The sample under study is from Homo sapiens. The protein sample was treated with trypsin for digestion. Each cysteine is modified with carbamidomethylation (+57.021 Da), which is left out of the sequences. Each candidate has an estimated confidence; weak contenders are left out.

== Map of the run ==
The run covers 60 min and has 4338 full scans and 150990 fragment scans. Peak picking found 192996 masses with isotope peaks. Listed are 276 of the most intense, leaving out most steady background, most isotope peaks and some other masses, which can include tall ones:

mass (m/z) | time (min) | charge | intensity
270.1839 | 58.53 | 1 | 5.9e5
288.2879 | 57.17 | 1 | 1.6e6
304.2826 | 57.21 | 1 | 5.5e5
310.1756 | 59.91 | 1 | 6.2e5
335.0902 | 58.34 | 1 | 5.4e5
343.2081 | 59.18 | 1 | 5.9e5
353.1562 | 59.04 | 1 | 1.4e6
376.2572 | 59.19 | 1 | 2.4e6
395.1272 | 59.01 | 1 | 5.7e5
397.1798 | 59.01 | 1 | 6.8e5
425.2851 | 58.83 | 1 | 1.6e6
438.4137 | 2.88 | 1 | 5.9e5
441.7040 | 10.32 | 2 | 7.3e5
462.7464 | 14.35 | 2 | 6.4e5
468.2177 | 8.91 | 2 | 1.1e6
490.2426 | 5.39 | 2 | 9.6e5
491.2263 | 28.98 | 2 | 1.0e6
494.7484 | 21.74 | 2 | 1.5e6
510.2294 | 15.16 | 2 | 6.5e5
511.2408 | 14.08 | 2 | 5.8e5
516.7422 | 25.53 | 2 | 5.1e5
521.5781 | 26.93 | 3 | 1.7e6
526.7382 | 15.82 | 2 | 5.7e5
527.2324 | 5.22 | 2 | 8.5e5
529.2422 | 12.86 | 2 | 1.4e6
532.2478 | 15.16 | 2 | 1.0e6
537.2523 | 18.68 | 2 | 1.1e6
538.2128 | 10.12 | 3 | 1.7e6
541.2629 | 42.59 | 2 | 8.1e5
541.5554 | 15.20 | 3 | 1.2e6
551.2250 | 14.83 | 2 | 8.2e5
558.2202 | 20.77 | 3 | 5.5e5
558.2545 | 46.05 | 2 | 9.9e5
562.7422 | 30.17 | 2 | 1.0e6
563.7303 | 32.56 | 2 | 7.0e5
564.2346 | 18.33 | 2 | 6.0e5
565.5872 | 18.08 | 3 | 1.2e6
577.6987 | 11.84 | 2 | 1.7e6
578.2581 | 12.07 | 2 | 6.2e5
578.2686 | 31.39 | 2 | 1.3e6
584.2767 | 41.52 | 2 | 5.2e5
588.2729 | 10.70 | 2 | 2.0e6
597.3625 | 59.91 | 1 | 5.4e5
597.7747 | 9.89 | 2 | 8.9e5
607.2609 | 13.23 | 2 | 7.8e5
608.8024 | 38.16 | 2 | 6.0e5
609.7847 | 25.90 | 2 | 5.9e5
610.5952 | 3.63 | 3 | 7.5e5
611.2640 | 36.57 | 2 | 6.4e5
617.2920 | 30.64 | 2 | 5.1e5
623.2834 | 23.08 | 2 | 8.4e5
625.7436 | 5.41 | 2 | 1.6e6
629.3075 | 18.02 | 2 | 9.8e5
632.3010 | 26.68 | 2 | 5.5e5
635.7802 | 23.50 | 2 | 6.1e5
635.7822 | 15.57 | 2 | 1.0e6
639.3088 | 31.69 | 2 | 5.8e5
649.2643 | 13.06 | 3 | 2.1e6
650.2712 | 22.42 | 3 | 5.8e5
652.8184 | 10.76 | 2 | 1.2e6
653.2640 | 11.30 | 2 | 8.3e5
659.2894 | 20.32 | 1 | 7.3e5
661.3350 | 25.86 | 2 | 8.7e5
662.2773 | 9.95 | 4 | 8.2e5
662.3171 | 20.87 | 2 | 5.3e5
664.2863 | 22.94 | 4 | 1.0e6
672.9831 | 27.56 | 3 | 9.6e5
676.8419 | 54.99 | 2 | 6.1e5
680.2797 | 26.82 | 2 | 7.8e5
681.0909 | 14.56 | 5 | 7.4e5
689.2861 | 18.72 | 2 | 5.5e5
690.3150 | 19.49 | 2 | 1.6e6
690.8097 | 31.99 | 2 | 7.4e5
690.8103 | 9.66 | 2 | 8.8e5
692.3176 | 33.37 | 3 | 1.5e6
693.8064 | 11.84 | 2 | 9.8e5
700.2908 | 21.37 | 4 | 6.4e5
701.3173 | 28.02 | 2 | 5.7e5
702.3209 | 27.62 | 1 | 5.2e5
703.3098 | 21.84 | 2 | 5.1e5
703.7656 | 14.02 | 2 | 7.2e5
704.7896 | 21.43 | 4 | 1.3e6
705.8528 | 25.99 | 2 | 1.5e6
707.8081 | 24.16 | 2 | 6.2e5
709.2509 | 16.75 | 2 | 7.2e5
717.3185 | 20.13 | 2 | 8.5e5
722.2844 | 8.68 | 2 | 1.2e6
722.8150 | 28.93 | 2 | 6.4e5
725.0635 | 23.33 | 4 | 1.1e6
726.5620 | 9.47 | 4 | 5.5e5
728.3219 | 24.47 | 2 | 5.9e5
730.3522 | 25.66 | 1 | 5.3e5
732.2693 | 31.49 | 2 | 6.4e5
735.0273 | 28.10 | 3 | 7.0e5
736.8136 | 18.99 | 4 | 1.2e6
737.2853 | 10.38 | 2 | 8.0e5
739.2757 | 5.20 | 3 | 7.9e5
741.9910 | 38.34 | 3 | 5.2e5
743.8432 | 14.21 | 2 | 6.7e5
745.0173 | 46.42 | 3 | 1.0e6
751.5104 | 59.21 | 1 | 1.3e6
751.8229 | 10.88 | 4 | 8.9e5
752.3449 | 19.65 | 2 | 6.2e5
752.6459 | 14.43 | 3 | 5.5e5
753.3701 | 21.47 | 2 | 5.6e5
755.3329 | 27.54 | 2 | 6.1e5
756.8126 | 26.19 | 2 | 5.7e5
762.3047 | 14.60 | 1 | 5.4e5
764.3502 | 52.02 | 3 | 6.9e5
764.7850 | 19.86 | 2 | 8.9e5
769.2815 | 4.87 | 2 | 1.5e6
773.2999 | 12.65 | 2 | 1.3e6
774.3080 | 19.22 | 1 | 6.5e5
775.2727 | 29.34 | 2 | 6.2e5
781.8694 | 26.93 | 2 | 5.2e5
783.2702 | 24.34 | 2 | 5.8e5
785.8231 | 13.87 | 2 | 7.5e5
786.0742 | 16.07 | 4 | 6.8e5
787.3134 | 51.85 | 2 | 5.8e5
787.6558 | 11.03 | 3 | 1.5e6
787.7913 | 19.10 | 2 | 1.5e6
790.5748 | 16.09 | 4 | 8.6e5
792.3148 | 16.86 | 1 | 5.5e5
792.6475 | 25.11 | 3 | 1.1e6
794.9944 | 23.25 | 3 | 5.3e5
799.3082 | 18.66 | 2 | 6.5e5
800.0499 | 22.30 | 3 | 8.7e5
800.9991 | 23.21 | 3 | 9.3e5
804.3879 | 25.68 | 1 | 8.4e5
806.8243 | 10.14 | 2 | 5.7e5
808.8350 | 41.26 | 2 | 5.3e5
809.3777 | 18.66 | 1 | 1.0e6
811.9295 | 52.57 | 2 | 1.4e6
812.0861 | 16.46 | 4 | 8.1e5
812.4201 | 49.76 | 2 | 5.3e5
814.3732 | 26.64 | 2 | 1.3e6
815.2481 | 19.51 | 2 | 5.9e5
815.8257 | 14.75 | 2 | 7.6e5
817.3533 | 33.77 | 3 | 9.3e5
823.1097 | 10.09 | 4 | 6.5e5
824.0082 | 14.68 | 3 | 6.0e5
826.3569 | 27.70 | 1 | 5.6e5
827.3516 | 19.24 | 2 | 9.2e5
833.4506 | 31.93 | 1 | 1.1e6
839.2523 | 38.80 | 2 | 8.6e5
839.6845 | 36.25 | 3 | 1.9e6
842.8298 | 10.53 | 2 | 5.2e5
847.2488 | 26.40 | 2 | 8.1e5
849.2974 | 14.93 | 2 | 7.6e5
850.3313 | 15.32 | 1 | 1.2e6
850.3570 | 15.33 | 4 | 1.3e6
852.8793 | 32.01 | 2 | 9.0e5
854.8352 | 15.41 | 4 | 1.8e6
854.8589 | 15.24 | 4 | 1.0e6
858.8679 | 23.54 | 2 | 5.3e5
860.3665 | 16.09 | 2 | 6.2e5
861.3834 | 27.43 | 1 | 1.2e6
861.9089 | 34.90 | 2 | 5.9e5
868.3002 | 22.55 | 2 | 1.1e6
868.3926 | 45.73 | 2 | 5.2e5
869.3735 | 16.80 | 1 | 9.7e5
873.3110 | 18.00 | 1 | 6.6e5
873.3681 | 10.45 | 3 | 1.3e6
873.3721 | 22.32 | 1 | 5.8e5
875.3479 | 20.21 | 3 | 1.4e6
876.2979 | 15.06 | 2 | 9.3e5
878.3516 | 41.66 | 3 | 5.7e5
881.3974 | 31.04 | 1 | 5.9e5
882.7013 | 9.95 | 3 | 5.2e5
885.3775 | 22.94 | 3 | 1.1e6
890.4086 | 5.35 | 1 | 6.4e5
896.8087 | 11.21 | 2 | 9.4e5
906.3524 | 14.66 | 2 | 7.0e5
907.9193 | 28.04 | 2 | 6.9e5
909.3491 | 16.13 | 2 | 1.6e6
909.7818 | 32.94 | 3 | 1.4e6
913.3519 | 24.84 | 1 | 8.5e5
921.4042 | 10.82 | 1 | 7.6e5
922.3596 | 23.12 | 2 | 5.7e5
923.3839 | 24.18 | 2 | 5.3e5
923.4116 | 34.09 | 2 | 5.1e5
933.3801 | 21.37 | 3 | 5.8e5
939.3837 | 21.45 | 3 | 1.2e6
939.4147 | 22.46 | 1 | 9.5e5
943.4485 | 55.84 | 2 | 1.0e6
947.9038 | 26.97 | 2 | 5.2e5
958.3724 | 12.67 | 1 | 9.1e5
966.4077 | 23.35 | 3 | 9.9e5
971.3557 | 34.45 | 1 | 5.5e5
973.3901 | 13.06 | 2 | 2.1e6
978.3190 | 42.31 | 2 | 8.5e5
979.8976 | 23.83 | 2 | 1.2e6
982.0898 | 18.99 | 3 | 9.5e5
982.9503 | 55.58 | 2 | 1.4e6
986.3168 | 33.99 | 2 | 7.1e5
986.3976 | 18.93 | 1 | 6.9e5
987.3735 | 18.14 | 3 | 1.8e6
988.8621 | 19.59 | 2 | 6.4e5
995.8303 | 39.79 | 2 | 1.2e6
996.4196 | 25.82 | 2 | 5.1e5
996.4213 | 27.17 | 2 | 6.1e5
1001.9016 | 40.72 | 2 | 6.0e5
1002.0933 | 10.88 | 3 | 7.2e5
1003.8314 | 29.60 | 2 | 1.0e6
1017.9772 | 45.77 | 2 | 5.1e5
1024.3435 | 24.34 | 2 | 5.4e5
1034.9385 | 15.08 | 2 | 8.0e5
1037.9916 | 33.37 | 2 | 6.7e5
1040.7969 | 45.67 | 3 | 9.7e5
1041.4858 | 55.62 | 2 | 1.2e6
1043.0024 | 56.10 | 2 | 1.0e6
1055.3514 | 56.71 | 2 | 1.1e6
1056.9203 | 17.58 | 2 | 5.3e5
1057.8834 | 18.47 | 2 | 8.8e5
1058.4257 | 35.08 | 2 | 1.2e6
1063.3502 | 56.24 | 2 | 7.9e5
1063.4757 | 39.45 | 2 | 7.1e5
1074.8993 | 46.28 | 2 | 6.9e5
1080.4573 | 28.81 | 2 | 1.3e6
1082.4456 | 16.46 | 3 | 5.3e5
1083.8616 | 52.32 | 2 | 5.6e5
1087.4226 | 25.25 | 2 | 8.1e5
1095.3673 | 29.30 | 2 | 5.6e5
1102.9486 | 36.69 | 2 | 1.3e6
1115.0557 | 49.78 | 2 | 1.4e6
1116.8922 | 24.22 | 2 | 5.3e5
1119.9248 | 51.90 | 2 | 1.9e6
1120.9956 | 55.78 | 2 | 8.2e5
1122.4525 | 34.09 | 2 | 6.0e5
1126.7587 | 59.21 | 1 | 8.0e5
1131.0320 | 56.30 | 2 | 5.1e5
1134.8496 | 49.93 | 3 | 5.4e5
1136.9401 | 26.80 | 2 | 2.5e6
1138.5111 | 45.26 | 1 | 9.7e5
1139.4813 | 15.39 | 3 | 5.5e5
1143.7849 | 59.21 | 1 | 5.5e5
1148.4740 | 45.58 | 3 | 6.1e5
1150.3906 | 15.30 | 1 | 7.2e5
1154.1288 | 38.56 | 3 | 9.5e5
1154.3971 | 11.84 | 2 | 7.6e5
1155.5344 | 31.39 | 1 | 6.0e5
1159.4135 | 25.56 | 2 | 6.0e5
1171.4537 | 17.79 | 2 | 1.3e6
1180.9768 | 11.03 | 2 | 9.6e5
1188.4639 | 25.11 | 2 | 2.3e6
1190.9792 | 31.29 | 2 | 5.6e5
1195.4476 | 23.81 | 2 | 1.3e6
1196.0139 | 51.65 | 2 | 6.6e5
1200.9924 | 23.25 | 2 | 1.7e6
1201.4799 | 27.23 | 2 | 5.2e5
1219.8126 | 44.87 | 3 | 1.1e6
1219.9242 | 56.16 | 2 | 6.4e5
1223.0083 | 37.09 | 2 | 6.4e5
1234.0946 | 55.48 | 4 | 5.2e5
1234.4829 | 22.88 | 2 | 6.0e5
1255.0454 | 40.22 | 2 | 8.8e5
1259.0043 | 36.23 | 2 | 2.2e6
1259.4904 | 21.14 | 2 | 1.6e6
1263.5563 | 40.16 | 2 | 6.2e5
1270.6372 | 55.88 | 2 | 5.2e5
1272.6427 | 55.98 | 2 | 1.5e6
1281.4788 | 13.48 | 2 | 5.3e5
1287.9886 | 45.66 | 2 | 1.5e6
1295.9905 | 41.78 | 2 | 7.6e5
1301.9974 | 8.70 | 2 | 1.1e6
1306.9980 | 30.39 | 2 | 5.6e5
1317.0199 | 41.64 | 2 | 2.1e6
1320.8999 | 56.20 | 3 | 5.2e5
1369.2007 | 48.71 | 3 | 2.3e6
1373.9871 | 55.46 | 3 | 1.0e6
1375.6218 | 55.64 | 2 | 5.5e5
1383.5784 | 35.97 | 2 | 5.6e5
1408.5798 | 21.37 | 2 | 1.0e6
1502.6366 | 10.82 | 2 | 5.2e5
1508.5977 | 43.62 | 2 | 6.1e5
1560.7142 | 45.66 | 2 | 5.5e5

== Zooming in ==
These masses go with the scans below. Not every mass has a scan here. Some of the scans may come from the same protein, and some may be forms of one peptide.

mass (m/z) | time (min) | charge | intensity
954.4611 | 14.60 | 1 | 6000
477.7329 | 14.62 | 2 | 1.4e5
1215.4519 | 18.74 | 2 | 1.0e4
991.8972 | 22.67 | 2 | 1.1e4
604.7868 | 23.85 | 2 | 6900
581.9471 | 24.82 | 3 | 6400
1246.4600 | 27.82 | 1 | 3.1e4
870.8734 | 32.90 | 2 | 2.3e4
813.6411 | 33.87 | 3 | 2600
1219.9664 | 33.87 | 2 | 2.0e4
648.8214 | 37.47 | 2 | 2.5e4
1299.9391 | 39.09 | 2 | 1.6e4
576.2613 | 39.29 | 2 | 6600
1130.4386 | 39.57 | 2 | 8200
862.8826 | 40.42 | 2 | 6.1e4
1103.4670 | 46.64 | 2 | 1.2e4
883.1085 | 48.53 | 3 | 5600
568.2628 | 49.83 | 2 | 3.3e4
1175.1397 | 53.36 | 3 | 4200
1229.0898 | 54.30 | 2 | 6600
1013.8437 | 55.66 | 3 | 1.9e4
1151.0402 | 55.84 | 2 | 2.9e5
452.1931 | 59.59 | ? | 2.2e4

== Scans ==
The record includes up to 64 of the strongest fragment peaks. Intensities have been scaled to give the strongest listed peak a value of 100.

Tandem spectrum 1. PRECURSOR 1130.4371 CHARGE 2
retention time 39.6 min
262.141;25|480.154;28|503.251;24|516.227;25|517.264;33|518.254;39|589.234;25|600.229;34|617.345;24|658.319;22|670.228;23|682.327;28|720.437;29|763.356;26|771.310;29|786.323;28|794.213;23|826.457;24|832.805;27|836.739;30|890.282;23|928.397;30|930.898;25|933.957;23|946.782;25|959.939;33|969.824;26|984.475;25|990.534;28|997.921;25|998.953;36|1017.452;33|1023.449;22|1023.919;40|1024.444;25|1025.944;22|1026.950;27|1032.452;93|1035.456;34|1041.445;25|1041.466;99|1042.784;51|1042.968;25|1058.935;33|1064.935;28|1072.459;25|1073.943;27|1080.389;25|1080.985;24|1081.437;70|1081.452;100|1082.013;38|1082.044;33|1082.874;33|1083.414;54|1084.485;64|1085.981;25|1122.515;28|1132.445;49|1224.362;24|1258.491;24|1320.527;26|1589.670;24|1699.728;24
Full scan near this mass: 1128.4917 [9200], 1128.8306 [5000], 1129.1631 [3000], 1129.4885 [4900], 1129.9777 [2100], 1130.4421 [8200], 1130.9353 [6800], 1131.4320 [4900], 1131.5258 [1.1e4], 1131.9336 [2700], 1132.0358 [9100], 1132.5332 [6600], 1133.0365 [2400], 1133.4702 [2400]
Sequence: no reliable match

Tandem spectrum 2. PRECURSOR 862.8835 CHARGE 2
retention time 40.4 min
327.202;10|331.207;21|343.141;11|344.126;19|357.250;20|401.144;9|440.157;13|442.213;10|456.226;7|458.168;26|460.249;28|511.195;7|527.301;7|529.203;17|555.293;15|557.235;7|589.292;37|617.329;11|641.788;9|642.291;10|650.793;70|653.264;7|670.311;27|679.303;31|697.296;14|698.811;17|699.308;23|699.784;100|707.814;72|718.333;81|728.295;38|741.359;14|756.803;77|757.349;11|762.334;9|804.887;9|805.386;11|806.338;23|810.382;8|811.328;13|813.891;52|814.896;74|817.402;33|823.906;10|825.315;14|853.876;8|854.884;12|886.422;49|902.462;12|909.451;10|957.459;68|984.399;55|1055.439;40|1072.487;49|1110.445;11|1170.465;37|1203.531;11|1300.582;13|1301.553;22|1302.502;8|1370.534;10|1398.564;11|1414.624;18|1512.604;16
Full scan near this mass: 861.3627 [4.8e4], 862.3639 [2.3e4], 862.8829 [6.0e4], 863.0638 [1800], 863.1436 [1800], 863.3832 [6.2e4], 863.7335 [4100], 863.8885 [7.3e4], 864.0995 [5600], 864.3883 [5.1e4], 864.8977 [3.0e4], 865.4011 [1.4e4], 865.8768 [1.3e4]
Sequence: LVGGPMDAS[+79.9663]VEEEGVR, confident
From: Cystatin-C (CST3, P01034)
What each peak is:
mz,ion
331.207,y3
460.249,y4
589.292,y5
718.333,y6
817.402,y7
984.399,y8
1055.439,y9
1170.465,y10
1398.564,y12
699.784,y12 2+
728.295,y13 2+
1512.604,y14
756.803,y14 2+
806.338,y15 2+
327.202,b4
555.293,b6
741.359,b8
886.422,y8-H3PO4
957.459,y9-H3PO4
1072.487,y10-H3PO4
1203.531,y11-H3PO4
1300.582,y12-H3PO4
650.793,y12-H3PO4 2+
679.303,y13-H3PO4 2+
1414.624,y14-H3PO4
707.814,y14-H3PO4 2+
757.349,y15-H3PO4 2+
810.382,b9-H3PO4
909.451,b10-H3PO4
527.301,a6
813.891,precursor-H3PO4 2+
853.876,precursor-H2O 2+
343.141,GGPM internal
344.126,PMD internal

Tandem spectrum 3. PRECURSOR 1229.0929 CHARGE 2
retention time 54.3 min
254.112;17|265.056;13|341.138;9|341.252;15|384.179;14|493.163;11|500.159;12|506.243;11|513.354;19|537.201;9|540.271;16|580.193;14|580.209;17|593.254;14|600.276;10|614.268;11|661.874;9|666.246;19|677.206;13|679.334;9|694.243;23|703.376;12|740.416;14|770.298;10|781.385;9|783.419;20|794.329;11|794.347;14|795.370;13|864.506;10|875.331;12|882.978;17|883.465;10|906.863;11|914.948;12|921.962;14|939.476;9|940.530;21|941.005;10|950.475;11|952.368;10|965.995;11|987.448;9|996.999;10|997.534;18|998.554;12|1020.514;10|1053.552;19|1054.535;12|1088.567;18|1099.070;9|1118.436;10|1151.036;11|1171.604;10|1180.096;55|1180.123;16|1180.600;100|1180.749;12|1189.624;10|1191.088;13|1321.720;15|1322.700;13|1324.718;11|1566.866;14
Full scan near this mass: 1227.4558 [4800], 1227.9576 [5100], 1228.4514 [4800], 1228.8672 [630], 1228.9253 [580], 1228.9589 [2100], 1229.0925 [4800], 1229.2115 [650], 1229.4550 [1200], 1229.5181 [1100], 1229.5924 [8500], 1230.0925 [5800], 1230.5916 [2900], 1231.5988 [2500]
Sequence: S[+79.9663]PSLDNPTPFPNLGPSENPLKR, likely; else SPS[+79.9663]LDNPTPFPNLGPSENPLKR, unlikely
The fragments leave the site open.
From: Interferon regulatory factor 3 (IRF3, Q14653)
What each peak is under the best match:
mz,ion
513.354,y4
940.530,y8
997.534,y9
1321.720,y12
783.419,y14 2+
996.999,y18 2+
1053.552,y19 2+
265.056,b2
580.209,b5
694.243,b6
1088.567,y20-NH3 2+
254.112,b3-H3PO4
677.206,b6-NH3
875.331,b8-NH3
1118.436,b10-H2O
666.246,a6
1180.096,precursor-H3PO4 2+
1180.600,precursor-H3PO4 2+ isotope

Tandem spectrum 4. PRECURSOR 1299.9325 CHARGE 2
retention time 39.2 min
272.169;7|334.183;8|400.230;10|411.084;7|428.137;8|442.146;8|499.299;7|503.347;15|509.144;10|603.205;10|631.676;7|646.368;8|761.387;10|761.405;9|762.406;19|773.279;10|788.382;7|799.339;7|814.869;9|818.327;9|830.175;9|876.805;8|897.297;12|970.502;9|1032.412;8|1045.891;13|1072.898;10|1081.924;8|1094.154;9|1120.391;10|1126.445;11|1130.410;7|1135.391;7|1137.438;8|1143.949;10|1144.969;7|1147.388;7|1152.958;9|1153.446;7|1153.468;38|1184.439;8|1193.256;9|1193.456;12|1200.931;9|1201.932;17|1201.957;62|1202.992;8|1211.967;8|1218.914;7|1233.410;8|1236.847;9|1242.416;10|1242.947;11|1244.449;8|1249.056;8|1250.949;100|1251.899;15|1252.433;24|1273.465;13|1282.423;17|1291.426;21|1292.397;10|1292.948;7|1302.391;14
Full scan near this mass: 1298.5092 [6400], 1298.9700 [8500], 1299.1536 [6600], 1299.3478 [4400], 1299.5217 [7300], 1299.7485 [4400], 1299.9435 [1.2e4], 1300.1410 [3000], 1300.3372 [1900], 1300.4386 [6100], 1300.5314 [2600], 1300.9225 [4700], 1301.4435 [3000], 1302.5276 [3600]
Sequence: NES[+79.9663]EDNKFS[+79.9663]DDS[+79.9663]DDDFVQPR, likely
From: Transcription intermediary factor 1-alpha (TRIM24, O15164), if the peptide is right
What each peak is:
mz,ion
272.169,y2
400.230,y3
499.299,y4
646.368,y5
761.387,y6
1273.465,y10
411.084,b3
897.297,b7
1045.891,y17-H3PO4 2+
1250.949,precursor-H3PO4 2+
1291.426,precursor-NH3 2+

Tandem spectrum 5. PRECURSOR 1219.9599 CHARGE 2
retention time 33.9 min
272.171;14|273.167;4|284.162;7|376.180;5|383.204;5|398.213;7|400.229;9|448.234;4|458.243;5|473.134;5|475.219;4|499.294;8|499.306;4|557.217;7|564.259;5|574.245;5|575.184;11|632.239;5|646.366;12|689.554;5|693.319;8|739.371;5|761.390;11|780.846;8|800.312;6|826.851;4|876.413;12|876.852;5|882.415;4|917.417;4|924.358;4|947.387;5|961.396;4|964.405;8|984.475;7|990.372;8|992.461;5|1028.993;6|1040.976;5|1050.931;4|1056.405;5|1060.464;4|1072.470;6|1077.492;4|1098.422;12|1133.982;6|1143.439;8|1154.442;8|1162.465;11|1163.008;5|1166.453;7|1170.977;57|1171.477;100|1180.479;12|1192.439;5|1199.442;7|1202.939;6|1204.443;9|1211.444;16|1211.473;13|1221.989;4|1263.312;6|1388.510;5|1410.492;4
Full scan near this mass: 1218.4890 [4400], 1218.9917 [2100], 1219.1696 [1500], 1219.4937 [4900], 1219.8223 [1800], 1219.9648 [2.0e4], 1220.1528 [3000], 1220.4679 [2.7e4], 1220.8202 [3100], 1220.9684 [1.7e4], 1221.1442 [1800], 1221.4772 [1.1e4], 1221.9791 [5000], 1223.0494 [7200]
Sequence: NESEDNKFSDDS[+79.9663]DDDFVQPR, probable
From: Transcription intermediary factor 1-alpha (TRIM24, O15164)
What each peak is:
mz,ion
272.171,y2
400.229,y3
499.294,y4
646.366,y5
761.390,y6
876.413,y7
1388.510,y11
990.372,y16 2+
1098.422,y18 2+
575.184,b5
964.405,b8
1166.453,b10
383.204,y3-NH3
1060.464,y9-H3PO4
826.851,y14-H3PO4 2+
924.358,y15-NH3 2+
1154.442,y19-NH3 2+
800.312,b7-NH3
947.387,b8-NH3
632.239,b11-H2O 2+
1170.977,precursor-H3PO4 2+
1211.444,precursor-NH3 2+
1171.477,precursor-H3PO4 2+ isotope

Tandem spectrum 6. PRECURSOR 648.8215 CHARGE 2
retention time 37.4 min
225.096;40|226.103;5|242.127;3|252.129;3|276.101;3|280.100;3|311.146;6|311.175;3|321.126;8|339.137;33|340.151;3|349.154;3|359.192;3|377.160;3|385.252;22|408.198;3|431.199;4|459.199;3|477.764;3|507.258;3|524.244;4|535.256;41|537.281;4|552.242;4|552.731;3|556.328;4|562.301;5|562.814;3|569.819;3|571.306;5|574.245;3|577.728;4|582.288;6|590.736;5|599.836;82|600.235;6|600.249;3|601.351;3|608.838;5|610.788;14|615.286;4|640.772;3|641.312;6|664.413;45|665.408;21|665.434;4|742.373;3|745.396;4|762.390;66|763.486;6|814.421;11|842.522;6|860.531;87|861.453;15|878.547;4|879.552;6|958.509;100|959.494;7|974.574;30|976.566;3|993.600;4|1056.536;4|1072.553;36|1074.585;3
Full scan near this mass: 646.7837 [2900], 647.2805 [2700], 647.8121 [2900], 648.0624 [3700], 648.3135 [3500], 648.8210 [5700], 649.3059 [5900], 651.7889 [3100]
Sequence: SHNPVPLS[+79.9663]PLR, confident
From: Rap guanine nucleotide exchange factor 3 (RAPGEF3, O95398)
What each peak is:
mz,ion
385.252,y3
552.242,y4
762.390,y6
861.453,y7
958.509,y8
1072.553,y9
225.096,b2
339.137,b3
535.256,b5
745.396,b7
664.413,y6-H3PO4
763.486,y7-H3PO4
860.531,y8-H3PO4
974.574,y9-H3PO4
556.328,y10-H3PO4 2+
321.126,b3-H2O
615.286,b6-NH3
814.421,b8-H3PO4
311.146,a3
599.836,precursor-H3PO4 2+

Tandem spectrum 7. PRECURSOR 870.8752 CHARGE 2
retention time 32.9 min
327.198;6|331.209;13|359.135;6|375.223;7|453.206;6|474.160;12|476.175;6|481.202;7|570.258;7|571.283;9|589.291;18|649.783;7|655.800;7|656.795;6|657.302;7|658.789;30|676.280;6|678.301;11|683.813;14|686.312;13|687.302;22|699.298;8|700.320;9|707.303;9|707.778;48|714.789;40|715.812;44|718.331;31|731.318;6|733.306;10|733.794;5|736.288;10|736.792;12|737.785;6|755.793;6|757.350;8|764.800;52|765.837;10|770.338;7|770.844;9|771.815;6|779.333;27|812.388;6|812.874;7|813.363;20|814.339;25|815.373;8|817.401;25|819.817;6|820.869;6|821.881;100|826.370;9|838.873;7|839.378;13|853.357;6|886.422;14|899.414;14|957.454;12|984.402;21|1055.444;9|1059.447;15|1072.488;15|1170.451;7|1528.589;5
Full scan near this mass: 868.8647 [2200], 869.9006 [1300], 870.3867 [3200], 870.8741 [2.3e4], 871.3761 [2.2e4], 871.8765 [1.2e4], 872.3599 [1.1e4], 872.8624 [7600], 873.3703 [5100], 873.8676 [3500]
Compared with scan 2, the neutral mass is about 15.98 Da heavier. The peaks in common include that scan's b4, y3, y5, y6, y7, y8, y9 and y10. Shifted by that mass, divided by the ion's charge: that scan's b6 to 571.283, b8 to 757.350, y12 2+ to 707.778, y13 2+ to 736.288, y14 to 1528.589.
Sequence: LVGGPM[+15.9949]DAS[+79.9663]VEEEGVR, confident
From: Cystatin-C (CST3, P01034)
What each peak is:
mz,ion
331.209,y3
589.291,y5
718.331,y6
817.401,y7
984.402,y8
1055.444,y9
1170.451,y10
707.778,y12 2+
736.288,y13 2+
1528.589,y14
764.800,y14 2+
814.339,y15 2+
327.198,b4
571.283,b6
686.312,b7
757.350,b8
700.320,y6-H2O
886.422,y8-H3PO4
957.454,y9-H3PO4
1072.488,y10-H3PO4
658.789,y12-H3PO4 2+
687.302,y13-H3PO4 2+
715.812,y14-H3PO4 2+
755.793,y14-H2O 2+
826.370,b9-H3PO4
821.881,precursor-H3PO4 2+
838.873,precursor-CH4SO 2+
359.135,GGPM[+15.9949] internal
736.792,y13 2+ isotope
839.378,precursor-CH4SO 2+ isotope

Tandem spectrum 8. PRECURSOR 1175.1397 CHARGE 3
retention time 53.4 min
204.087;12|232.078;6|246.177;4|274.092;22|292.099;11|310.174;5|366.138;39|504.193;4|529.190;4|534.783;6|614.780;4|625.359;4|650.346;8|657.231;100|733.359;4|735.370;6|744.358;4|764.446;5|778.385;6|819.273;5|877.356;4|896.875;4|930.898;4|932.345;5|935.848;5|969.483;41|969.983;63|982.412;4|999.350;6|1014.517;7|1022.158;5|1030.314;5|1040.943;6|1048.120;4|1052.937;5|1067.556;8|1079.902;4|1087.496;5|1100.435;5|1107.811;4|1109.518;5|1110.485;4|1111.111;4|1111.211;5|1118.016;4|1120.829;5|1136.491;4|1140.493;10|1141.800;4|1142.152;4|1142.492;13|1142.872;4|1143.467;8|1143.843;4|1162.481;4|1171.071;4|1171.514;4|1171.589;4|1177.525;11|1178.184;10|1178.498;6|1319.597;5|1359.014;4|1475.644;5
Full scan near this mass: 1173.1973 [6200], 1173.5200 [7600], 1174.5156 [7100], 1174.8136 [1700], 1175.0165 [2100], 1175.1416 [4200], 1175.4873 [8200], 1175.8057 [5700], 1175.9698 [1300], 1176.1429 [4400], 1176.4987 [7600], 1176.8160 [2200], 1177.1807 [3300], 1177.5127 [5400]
Sequence: no peptide assigned

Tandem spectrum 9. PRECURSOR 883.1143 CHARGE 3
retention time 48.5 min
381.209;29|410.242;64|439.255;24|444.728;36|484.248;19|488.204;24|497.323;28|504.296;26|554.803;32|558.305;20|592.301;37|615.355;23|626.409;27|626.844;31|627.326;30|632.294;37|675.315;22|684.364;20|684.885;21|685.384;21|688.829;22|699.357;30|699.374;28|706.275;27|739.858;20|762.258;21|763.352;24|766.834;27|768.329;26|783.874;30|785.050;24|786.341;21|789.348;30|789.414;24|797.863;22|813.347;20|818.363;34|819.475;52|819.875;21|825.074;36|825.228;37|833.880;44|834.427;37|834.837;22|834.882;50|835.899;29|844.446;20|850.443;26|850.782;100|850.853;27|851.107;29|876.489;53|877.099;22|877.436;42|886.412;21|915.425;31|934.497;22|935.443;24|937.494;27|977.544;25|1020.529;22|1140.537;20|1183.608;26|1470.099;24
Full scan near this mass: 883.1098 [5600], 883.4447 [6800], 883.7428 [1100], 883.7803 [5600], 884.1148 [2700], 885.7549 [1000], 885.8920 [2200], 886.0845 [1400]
Sequence: S[+79.9663]PLTPEKEVGYLEFTGPPQKPPR, likely; else SPLT[+79.9663]PEKEVGYLEFTGPPQKPPR, unlikely
The fragments leave the site open.
From: Protein-tyrosine kinase 2-beta (PTK2B, Q14289)
What each peak is under the best match:
mz,ion
497.323,y4
819.475,y7
410.242,y7 2+
876.489,y8
977.544,y9
627.326,y11 2+
835.899,b14 2+
886.412,b15 2+
834.427,y15-H2O 2+
381.209,b4-H3PO4
1020.529,b10-H3PO4
1183.608,b11-H3PO4
592.301,b11-H3PO4 2+
632.294,b11-H2O 2+
688.829,b12-H2O 2+
850.443,precursor-H3PO4 3+
877.099,precursor-H2O 3+
877.436,precursor-NH3 3+

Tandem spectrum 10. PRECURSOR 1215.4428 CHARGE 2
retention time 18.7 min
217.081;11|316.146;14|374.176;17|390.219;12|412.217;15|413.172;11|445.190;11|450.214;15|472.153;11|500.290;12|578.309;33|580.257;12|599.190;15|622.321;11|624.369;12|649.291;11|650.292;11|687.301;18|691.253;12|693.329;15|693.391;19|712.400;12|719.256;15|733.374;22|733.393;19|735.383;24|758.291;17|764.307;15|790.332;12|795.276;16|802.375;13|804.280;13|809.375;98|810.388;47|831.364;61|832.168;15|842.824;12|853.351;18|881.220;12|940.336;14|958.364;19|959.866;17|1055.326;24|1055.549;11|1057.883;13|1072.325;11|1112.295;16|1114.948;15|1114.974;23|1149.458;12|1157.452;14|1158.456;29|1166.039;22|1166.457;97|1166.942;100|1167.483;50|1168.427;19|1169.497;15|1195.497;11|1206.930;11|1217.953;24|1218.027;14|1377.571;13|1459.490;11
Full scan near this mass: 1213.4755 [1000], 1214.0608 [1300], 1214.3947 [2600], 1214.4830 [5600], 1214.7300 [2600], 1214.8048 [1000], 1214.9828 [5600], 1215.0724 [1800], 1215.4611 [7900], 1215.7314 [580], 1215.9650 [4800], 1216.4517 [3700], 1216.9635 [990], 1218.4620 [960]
Sequence: TSEVYS[+79.9663]DDEEEEEDDKSSEK, likely; else T[+79.9663]SEVYSDDEEEEEDDKSSEK, unlikely
The fragments leave the site open.
From: RNA polymerase-associated protein RTF1 homolog (RTF1, Q92541)
What each peak is under the best match:
mz,ion
450.214,y4
578.309,y5
693.329,y6
1195.497,y10
580.257,b5
958.364,y16-H3PO4 2+
764.307,b7-H3PO4
1166.457,precursor-H3PO4 2+
1206.930,precursor-NH3 2+

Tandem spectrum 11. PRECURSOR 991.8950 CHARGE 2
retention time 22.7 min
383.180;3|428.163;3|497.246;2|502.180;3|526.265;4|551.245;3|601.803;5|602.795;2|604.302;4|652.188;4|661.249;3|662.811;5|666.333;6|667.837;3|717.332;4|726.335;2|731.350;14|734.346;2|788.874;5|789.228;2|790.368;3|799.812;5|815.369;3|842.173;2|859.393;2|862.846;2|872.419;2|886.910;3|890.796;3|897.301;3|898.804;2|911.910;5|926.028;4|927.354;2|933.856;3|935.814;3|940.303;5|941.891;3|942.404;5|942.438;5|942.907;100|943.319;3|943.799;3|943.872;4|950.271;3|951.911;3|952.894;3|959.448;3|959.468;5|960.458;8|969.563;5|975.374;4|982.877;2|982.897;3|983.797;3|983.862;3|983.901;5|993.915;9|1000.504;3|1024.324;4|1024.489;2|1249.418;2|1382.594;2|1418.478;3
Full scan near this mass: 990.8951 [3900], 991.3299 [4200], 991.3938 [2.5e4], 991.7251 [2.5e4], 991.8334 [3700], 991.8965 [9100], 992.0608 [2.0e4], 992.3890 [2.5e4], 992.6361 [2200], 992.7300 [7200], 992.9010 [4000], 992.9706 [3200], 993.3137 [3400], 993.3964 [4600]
Sequence: [-17.0265]-QES[+79.9663]DEESRPQNANYPR, probable
From: Transcription intermediary factor 1-alpha (TRIM24, O15164)
What each peak is:
mz,ion
734.346,y6
959.468,y8
601.803,y10 2+
666.333,y11 2+
1024.324,b8
1249.418,b10
717.332,y6-NH3
942.438,y8-NH3
862.846,y14-H2O 2+
942.907,precursor-H3PO4 2+
982.897,precursor-H2O 2+

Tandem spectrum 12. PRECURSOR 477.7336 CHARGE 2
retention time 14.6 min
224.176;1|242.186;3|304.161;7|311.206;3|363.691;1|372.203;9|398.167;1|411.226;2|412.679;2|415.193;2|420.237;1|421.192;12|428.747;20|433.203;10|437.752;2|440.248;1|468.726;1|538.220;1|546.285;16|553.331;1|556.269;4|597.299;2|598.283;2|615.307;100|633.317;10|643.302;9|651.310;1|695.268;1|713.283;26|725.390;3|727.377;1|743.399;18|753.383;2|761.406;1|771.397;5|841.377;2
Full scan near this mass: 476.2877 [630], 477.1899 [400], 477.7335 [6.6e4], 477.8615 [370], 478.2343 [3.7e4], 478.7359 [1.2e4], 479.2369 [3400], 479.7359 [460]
Sequence: LKS[+79.9663]IEER, probable; else LKS[+79.9663]LEER, unlikely
Mass alone cannot separate the I and L versions.
From: Transcription intermediary factor 1-alpha (TRIM24, O15164) (or a close relative)
What each peak is under the best match:
mz,ion
304.161,y2
433.203,y3
546.285,y4
713.283,y5
841.377,y6
421.192,y6 2+
242.186,b2
651.310,b5
415.193,y3-H2O
615.307,y5-H3PO4
695.268,y5-H2O
743.399,y6-H3PO4
372.203,y6-H3PO4 2+
412.679,y6-NH3 2+
224.176,b2-H2O
311.206,b3-H3PO4
553.331,b5-H3PO4
428.747,precursor-H3PO4 2+
468.726,precursor-H2O 2+

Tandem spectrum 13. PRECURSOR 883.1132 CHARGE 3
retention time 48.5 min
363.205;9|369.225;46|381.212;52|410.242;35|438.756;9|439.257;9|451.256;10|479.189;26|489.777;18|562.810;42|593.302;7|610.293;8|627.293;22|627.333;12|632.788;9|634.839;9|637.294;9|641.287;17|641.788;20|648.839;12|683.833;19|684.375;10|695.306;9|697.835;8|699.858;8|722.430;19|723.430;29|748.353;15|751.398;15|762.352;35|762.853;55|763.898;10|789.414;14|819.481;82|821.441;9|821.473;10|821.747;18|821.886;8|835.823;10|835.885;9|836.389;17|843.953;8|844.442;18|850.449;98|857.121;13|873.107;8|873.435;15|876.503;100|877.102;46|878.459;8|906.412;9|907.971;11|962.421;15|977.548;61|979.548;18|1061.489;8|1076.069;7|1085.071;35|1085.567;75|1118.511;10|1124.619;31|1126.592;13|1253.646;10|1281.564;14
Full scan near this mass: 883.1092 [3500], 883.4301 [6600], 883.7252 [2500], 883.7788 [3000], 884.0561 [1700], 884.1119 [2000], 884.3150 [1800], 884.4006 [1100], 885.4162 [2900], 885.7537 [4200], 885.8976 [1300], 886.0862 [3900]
Sequence: S[+79.9663]PLTPEKEVGYLEFTGPPQKPPR, possible; else SPLT[+79.9663]PEKEVGYLEFTGPPQKPPR, possible
The fragments leave the site open.
From: Protein-tyrosine kinase 2-beta (PTK2B, Q14289)
What each peak is under the best match:
mz,ion
369.225,y3
722.430,y6
819.481,y7
410.242,y7 2+
876.503,y8
438.756,y8 2+
977.548,y9
1124.619,y10
562.810,y10 2+
1253.646,y11
627.333,y11 2+
907.971,y16 2+
1085.071,y19 2+
479.189,b4
962.421,b8
1061.489,b9
1118.511,b10
1281.564,b11
641.287,b11 2+
697.835,b12 2+
762.352,b13 2+
835.885,b14 2+
1076.069,y19-H2O 2+
1126.592,y20-H2O 2+
381.212,b4-H3PO4
648.839,b12-H3PO4 2+
906.412,b16-NH3 2+
850.449,precursor-H3PO4 3+
877.102,precursor-H2O 3+
439.257,y8 2+ isotope
641.788,b11 2+ isotope
762.853,b13 2+ isotope
836.389,b14 2+ isotope
1085.567,y19 2+ isotope

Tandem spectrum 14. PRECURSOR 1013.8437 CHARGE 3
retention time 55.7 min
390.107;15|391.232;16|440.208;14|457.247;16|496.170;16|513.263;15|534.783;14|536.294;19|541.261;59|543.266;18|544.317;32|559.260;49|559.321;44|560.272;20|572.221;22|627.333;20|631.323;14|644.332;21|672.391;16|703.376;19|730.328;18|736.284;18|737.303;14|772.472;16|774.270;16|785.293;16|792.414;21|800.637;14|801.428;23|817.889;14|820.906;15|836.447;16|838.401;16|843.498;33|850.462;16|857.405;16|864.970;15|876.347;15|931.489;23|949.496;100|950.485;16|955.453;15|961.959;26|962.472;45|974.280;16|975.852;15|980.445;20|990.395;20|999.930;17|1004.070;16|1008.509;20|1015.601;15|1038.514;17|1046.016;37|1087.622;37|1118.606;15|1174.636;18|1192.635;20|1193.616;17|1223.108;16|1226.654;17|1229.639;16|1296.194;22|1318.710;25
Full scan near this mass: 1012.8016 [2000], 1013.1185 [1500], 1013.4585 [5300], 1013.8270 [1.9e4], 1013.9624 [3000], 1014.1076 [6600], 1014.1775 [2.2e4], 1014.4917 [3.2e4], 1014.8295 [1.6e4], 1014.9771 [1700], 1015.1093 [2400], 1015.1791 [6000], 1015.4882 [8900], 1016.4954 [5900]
Sequence: LGSAETPPPVPAPGS[+79.9663]PVSGSSPFATQVGVIR, likely; else LGSAETPPPVPAPGSPVS[+79.9663]GSSPFATQVGVIR, unlikely
The fragments leave the site open.
From: Transcription intermediary factor 1-alpha (TRIM24, O15164)
What each peak is under the best match:
mz,ion
772.472,y7
843.498,y8
1087.622,y10
544.317,y10 2+
1174.636,y11
1318.710,y13
703.376,y14 2+
801.428,y16 2+
961.959,y19 2+
1046.016,y21 2+
949.496,b10
440.208,b5-H2O
541.261,b6-H2O
931.489,b10-H2O
391.232,PPPV internal
559.321,PPPVPA internal

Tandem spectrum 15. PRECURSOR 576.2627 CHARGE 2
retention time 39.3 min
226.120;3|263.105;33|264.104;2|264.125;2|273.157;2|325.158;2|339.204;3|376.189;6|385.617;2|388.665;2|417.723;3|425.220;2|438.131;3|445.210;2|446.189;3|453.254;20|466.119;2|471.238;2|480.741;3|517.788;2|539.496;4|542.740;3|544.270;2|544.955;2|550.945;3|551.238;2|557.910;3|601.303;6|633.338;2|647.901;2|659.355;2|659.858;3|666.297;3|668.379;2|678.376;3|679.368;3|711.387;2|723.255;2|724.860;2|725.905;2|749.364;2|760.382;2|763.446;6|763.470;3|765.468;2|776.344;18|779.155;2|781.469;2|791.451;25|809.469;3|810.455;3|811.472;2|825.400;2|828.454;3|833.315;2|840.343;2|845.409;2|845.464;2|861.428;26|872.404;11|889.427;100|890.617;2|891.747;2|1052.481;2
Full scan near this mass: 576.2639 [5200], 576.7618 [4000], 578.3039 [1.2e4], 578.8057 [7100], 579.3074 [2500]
Sequence: RNS[+79.9663]LPQIPM[+15.9949], unlikely
From: Protein-tyrosine kinase 2-beta (PTK2B, Q14289), if the peptide is right
What each peak is:
mz,ion
263.105,y2
376.189,y3
601.303,y5
551.238,b4
776.344,b6
889.427,b7
445.210,b7 2+
453.254,b4-H3PO4
678.376,b6-H3PO4
791.451,b7-H3PO4
872.404,b7-NH3
861.428,a7
544.270,precursor-CH4SO 2+
226.120,PQ internal
339.204,LPQ internal

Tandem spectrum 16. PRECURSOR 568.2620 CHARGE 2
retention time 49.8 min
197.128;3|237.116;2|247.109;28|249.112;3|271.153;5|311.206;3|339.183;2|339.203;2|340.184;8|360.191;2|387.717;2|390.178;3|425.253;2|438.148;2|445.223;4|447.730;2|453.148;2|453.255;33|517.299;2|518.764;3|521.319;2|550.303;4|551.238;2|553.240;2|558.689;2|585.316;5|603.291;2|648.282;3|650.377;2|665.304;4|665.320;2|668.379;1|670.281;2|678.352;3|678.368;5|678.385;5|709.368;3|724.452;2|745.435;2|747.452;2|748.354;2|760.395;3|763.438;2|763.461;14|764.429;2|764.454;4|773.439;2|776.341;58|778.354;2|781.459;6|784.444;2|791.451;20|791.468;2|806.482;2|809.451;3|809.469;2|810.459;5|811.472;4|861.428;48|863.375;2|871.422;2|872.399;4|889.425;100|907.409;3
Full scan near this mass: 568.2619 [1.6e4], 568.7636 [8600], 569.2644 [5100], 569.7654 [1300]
Sequence: RNS[+79.9663]LPQIPM, confident
From: Protein-tyrosine kinase 2-beta (PTK2B, Q14289)
What each peak is:
mz,ion
247.109,y2
360.191,y3
585.316,y5
271.153,b2
438.148,b3
551.238,b4
648.282,b5
776.341,b6
889.425,b7
445.223,b7 2+
453.255,b4-H3PO4
550.303,b5-H3PO4
678.368,b6-H3PO4
791.451,b7-H3PO4
871.422,b7-H2O
872.399,b7-NH3
861.428,a7
339.203,LPQ internal

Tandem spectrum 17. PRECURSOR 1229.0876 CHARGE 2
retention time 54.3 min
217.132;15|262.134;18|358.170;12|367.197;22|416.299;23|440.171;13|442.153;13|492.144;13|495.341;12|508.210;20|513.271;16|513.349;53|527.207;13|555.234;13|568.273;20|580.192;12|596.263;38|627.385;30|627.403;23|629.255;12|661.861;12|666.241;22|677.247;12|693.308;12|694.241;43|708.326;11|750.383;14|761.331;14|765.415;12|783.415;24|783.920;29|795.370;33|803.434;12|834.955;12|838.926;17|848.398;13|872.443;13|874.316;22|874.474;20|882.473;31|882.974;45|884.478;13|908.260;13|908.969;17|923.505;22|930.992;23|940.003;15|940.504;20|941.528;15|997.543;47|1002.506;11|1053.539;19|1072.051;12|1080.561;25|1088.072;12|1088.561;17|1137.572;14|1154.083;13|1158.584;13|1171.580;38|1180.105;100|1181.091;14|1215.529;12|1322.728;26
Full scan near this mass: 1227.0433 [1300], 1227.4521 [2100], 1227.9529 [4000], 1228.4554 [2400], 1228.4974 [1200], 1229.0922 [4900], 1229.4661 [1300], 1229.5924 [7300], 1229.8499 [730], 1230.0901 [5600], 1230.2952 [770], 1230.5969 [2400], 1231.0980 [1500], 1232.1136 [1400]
Sequence: S[+79.9663]PSLDNPTPFPNLGPSENPLKR, likely; else SPS[+79.9663]LDNPTPFPNLGPSENPLKR, unlikely
The fragments leave the site open.
From: Interferon regulatory factor 3 (IRF3, Q14653)
What each peak is under the best match:
mz,ion
416.299,y3
513.349,y4
627.385,y5
940.504,y8
997.543,y9
783.415,y14 2+
882.473,y16 2+
1053.539,y19 2+
580.192,b5
694.241,b6
923.505,y8-NH3
930.992,y17-NH3 2+
1088.072,y20-H2O 2+
1088.561,y20-NH3 2+
367.197,b4-H3PO4
596.263,b6-H3PO4
693.308,b7-H3PO4
874.316,b8-H2O
1215.529,b11-H2O
666.241,a6
1180.105,precursor-H3PO4 2+
783.920,y14 2+ isotope
882.974,y16 2+ isotope

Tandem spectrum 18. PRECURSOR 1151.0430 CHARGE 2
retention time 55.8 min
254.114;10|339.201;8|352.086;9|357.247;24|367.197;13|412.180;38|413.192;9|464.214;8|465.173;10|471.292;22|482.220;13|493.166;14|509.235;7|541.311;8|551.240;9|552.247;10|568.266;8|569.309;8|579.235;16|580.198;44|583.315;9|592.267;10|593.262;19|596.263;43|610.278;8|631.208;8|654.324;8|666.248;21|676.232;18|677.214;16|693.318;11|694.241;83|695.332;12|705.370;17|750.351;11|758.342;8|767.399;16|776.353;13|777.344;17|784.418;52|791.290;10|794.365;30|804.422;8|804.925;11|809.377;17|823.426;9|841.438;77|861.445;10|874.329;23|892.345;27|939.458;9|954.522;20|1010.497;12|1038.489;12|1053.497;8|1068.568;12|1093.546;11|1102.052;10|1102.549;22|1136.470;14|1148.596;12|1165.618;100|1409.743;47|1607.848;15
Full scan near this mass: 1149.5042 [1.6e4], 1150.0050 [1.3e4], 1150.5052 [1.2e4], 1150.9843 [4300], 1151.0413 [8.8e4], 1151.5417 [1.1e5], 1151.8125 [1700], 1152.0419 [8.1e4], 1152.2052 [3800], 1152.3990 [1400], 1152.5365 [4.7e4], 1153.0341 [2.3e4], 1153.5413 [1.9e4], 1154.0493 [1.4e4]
Sequence: S[+79.9663]PSLDNPTPFPNLGPSENPLK, probable; else SPS[+79.9663]LDNPTPFPNLGPSENPLK, unlikely
The fragments leave the site open.
From: Interferon regulatory factor 3 (IRF3, Q14653)
What each peak is under the best match:
mz,ion
357.247,y3
471.292,y4
784.418,y7
841.438,y8
954.522,y9
1068.568,y10
1165.618,y11
583.315,y11 2+
1409.743,y13
705.370,y13 2+
1607.848,y15
804.422,y15 2+
861.445,y16 2+
352.086,b3
465.173,b4
580.198,b5
694.241,b6
791.290,b7
892.345,b8
1136.470,b10
767.399,y7-NH3
823.426,y8-H2O
1148.596,y11-NH3
1010.497,y19-NH3 2+
254.114,b3-H3PO4
367.197,b4-H3PO4
482.220,b5-H3PO4
596.263,b6-H3PO4
676.232,b6-H2O
677.214,b6-NH3
693.318,b7-H3PO4
794.365,b8-H3PO4
874.329,b8-H2O
1038.489,b10-H3PO4
666.248,a6
1102.052,precursor-H3PO4 2+
569.309,PFPNL internal
654.324,PTPFPN internal
804.925,y15 2+ isotope
1102.549,precursor-H3PO4 2+ isotope

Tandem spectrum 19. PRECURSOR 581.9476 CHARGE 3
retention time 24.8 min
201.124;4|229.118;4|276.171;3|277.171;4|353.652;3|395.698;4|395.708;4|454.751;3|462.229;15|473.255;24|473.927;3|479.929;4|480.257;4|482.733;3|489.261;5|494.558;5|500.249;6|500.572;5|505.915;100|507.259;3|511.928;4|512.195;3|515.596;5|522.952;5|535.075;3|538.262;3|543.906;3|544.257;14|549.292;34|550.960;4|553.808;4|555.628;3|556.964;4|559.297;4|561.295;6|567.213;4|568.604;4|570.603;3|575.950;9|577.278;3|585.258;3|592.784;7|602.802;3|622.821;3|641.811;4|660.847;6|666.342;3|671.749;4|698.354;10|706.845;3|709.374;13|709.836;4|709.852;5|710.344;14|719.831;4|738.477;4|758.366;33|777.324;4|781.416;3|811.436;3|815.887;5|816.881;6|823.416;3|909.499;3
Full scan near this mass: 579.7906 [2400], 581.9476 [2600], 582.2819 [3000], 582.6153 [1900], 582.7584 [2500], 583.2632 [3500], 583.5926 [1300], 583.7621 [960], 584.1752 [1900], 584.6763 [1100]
Sequence: LDPSQKS[+79.9663]PLHVGETR, confident
From: Transcription intermediary factor 1-alpha (TRIM24, O15164)
What each peak is:
mz,ion
276.171,y2
462.229,y4
561.295,y5
698.354,y6
811.436,y7
454.751,y8 2+
709.836,y12 2+
758.366,y13 2+
505.915,y13 3+
815.887,y14 2+
544.257,y14 3+
229.118,b2
641.811,b11 2+
489.261,y9-H3PO4 2+
660.847,y12-H3PO4 2+
709.374,y13-H3PO4 2+
201.124,a2
549.292,precursor-H3PO4 3+
575.950,precursor-H2O 3+

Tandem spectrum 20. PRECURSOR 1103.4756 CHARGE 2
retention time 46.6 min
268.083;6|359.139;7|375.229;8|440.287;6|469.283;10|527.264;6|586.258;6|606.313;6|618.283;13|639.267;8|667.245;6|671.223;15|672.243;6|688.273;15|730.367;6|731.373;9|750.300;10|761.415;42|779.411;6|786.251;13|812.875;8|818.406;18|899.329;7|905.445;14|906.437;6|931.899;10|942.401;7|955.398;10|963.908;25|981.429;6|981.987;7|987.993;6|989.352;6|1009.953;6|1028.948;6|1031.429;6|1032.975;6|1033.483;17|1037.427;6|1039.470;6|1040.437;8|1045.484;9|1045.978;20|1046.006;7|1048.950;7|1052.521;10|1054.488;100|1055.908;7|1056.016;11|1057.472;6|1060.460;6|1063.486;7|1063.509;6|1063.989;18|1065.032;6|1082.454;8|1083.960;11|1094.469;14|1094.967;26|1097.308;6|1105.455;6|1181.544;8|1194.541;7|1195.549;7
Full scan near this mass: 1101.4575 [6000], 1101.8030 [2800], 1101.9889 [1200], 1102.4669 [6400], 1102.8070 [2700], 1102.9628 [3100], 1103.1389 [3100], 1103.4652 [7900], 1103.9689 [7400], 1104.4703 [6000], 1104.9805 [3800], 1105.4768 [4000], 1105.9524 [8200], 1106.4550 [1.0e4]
Sequence: TRS[+79.9663]MDDLLSACDTSSPLTR, likely; else T[+79.9663]RSMDDLLSACDTSSPLTR, unlikely
The fragments leave the site open.
From: Phosphatidylinositol-3,5-bisphosphate 3-phosphatase MTMR4 (MTMR4, Q9NYA4)
What each peak is under the best match:
mz,ion
761.415,y7
1194.541,y11
671.223,b5
786.251,b6
899.329,b7
469.283,y4-NH3
688.273,b6-H3PO4
1054.488,precursor-H3PO4 2+
1094.469,precursor-H2O 2+
1094.967,precursor-NH3 2+
1195.549,y11 isotope

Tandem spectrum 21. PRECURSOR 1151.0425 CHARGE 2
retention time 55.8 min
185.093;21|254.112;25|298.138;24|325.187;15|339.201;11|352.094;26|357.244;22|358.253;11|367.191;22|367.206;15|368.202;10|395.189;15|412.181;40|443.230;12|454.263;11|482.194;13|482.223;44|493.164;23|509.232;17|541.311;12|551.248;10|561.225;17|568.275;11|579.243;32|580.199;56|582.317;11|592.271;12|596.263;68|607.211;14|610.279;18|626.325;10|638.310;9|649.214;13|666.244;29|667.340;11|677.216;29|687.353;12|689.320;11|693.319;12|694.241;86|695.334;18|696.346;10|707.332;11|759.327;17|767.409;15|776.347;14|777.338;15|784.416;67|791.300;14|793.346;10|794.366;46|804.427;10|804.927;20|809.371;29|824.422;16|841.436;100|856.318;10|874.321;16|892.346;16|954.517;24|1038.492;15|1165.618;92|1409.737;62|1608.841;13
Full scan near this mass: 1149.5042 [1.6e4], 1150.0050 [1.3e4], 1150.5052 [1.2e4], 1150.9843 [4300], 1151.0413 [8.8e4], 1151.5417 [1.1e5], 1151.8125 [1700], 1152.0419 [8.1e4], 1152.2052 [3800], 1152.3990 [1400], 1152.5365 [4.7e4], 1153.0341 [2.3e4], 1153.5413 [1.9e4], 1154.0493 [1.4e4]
The same precursor as scan 18 and at about the same time. Recurring here: that scan's b8, y3, y7, y8, y9, y11, y13 and y15 2+.
Sequence: S[+79.9663]PSLDNPTPFPNLGPSENPLK, possible; else SPS[+79.9663]LDNPTPFPNLGPSENPLK, possible
The fragments leave the site open.
From: Interferon regulatory factor 3 (IRF3, Q14653)
What each peak is under the best match:
mz,ion
357.244,y3
784.416,y7
841.436,y8
954.517,y9
1165.618,y11
1409.737,y13
804.427,y15 2+
352.094,b3
580.199,b5
694.241,b6
791.300,b7
892.346,b8
454.263,y4-NH3
582.317,y5-H2O
767.409,y7-NH3
824.422,y8-NH3
254.112,b3-H3PO4
367.191,b4-H3PO4
482.223,b5-H3PO4
596.263,b6-H3PO4
677.216,b6-NH3
693.319,b7-H3PO4
794.366,b8-H3PO4
874.321,b8-H2O
1038.492,b10-H3PO4
666.244,a6
185.093,PS internal
325.187,PNL internal
443.230,PTPF internal
626.325,PFPNLG internal
638.310,PSENPL internal

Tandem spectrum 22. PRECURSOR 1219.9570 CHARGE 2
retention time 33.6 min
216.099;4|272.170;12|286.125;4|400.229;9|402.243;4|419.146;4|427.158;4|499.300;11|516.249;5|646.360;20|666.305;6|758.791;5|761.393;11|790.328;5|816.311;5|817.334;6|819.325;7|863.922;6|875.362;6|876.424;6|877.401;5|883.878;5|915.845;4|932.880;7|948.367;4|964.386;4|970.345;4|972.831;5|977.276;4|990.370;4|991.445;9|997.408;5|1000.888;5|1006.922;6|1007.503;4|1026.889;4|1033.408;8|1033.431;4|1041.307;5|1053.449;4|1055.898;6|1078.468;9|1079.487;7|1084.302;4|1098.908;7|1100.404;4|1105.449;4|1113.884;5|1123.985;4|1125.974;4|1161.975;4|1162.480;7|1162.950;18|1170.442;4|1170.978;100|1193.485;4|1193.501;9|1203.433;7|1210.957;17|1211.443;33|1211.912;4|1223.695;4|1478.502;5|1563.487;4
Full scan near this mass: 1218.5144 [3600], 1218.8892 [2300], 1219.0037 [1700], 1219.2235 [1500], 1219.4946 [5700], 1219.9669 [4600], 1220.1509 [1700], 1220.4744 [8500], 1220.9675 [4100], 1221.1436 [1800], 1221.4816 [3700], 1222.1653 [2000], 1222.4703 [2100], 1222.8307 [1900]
Same precursor as scan 5 and at about the same time. A modification may sit on another residue here, which would move the fragments between the two sites. The peaks in common include that scan's b8, y2, y3, y4, y5, y6, y7 and y16 2+.
Sequence: NESEDNKFS[+79.9663]DDSDDDFVQPR, confident
From: Transcription intermediary factor 1-alpha (TRIM24, O15164)
What each peak is:
mz,ion
272.170,y2
400.229,y3
499.300,y4
646.360,y5
761.393,y6
876.424,y7
991.445,y8
1078.468,y9
1193.501,y10
932.880,y15 2+
990.370,y16 2+
1162.950,y19 2+
817.334,b7
964.386,b8
1563.487,b13
883.878,y15-H3PO4 2+
1033.431,b9-H3PO4
216.099,a2
1170.978,precursor-H3PO4 2+
1210.957,precursor-H2O 2+
1211.443,precursor-NH3 2+

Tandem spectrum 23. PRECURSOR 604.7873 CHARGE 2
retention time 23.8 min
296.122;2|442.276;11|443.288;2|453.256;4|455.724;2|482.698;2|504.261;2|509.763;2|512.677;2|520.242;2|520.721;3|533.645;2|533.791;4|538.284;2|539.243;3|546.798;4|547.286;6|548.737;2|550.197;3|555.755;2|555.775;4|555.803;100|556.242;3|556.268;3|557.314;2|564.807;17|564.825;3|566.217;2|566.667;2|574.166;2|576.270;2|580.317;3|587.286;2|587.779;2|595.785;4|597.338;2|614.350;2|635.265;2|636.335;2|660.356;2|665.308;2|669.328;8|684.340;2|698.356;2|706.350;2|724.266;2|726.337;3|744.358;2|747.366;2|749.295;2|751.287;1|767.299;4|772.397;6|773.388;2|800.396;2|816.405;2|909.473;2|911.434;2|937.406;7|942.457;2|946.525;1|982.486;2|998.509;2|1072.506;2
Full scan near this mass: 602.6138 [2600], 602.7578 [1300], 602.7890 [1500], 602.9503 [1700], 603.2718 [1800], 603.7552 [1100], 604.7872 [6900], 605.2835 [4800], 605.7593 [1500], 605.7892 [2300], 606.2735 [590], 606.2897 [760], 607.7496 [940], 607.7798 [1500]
Sequence: RLS[+79.9663]NTDGLPR, confident
From: Alpha-mannosidase 2C1 (MAN2C1, Q9NTJ4)
What each peak is:
mz,ion
442.276,y4
557.314,y5
772.397,y7
767.299,b6
937.406,b8
453.256,b4-H3PO4
635.265,b5-NH3
669.328,b6-H3PO4
749.295,b6-H2O
555.803,precursor-H3PO4 2+
595.785,precursor-H2O 2+

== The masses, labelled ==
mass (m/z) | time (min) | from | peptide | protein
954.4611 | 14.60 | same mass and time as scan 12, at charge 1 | LKS[+79.9663]IEER | TRIM24 (or a close relative)
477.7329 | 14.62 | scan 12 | LKS[+79.9663]IEER | TRIM24 (or a close relative)
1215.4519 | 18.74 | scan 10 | TSEVYS[+79.9663]DDEEEEEDDKSSEK (site uncertain) | RTF1
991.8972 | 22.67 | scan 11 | [-17.0265]-QES[+79.9663]DEESRPQNANYPR | TRIM24
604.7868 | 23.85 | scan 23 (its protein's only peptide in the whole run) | RLS[+79.9663]NTDGLPR | MAN2C1 (rests on one peptide)
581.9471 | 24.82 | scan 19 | LDPSQKS[+79.9663]PLHVGETR | TRIM24
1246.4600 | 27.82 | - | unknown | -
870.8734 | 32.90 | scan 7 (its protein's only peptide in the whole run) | LVGGPM[+15.9949]DAS[+79.9663]VEEEGVR | CST3 (rests on one peptide)
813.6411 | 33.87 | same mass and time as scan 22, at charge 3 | NESEDNKFS[+79.9663]DDSDDDFVQPR | TRIM24
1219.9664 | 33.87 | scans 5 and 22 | NESEDNKFS[+79.9663]DDSDDDFVQPR | TRIM24
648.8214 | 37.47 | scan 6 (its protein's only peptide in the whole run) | SHNPVPLS[+79.9663]PLR | RAPGEF3 (rests on one peptide)
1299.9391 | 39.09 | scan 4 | NES[+79.9663]EDNKFS[+79.9663]DDS[+79.9663]DDDFVQPR (uncertain) | TRIM24, if the peptide is right
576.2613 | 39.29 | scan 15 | RNS[+79.9663]LPQIPM[+15.9949] (only a guess) | PTK2B, if the peptide is right
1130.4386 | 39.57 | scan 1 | unknown | -
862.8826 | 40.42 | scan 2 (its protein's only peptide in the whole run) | LVGGPMDAS[+79.9663]VEEEGVR | CST3 (rests on one peptide)
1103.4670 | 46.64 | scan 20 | TRS[+79.9663]MDDLLSACDTSSPLTR (site uncertain) | MTMR4
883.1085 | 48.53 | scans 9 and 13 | S[+79.9663]PLTPEKEVGYLEFTGPPQKPPR (site uncertain) | PTK2B
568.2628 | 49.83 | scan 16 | RNS[+79.9663]LPQIPM | PTK2B
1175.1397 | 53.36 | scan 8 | unknown | -
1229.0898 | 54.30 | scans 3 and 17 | S[+79.9663]PSLDNPTPFPNLGPSENPLKR (site uncertain) | IRF3
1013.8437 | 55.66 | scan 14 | LGSAETPPPVPAPGS[+79.9663]PVSGSSPFATQVGVIR (site uncertain) | TRIM24
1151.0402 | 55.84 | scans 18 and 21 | S[+79.9663]PSLDNPTPFPNLGPSENPLK (site uncertain) | IRF3
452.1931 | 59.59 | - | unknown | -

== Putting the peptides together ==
- Scans 3, 17, 18 and 21: 2 peptides of Interferon regulatory factor 3 (IRF3, Q14653). These scans cover residues 173-194 of its 427 residues.
- Scans 5, 11, 12, 14, 19 and 22: 5 peptides of Transcription intermediary factor 1-alpha (TRIM24, O15164). These scans cover residues 96-126, 742-757, 805-819, 1017-1036 and 1040-1046 of its 1050 residues. 1 of the peptides could also come from a close relative. Scan 4 may belong here too.
- Scans 9, 13 and 16: 2 peptides of Protein-tyrosine kinase 2-beta (PTK2B, Q14289). These scans cover residues 373-381 and 839-861 of its 1009 residues. Scan 15 may belong here too.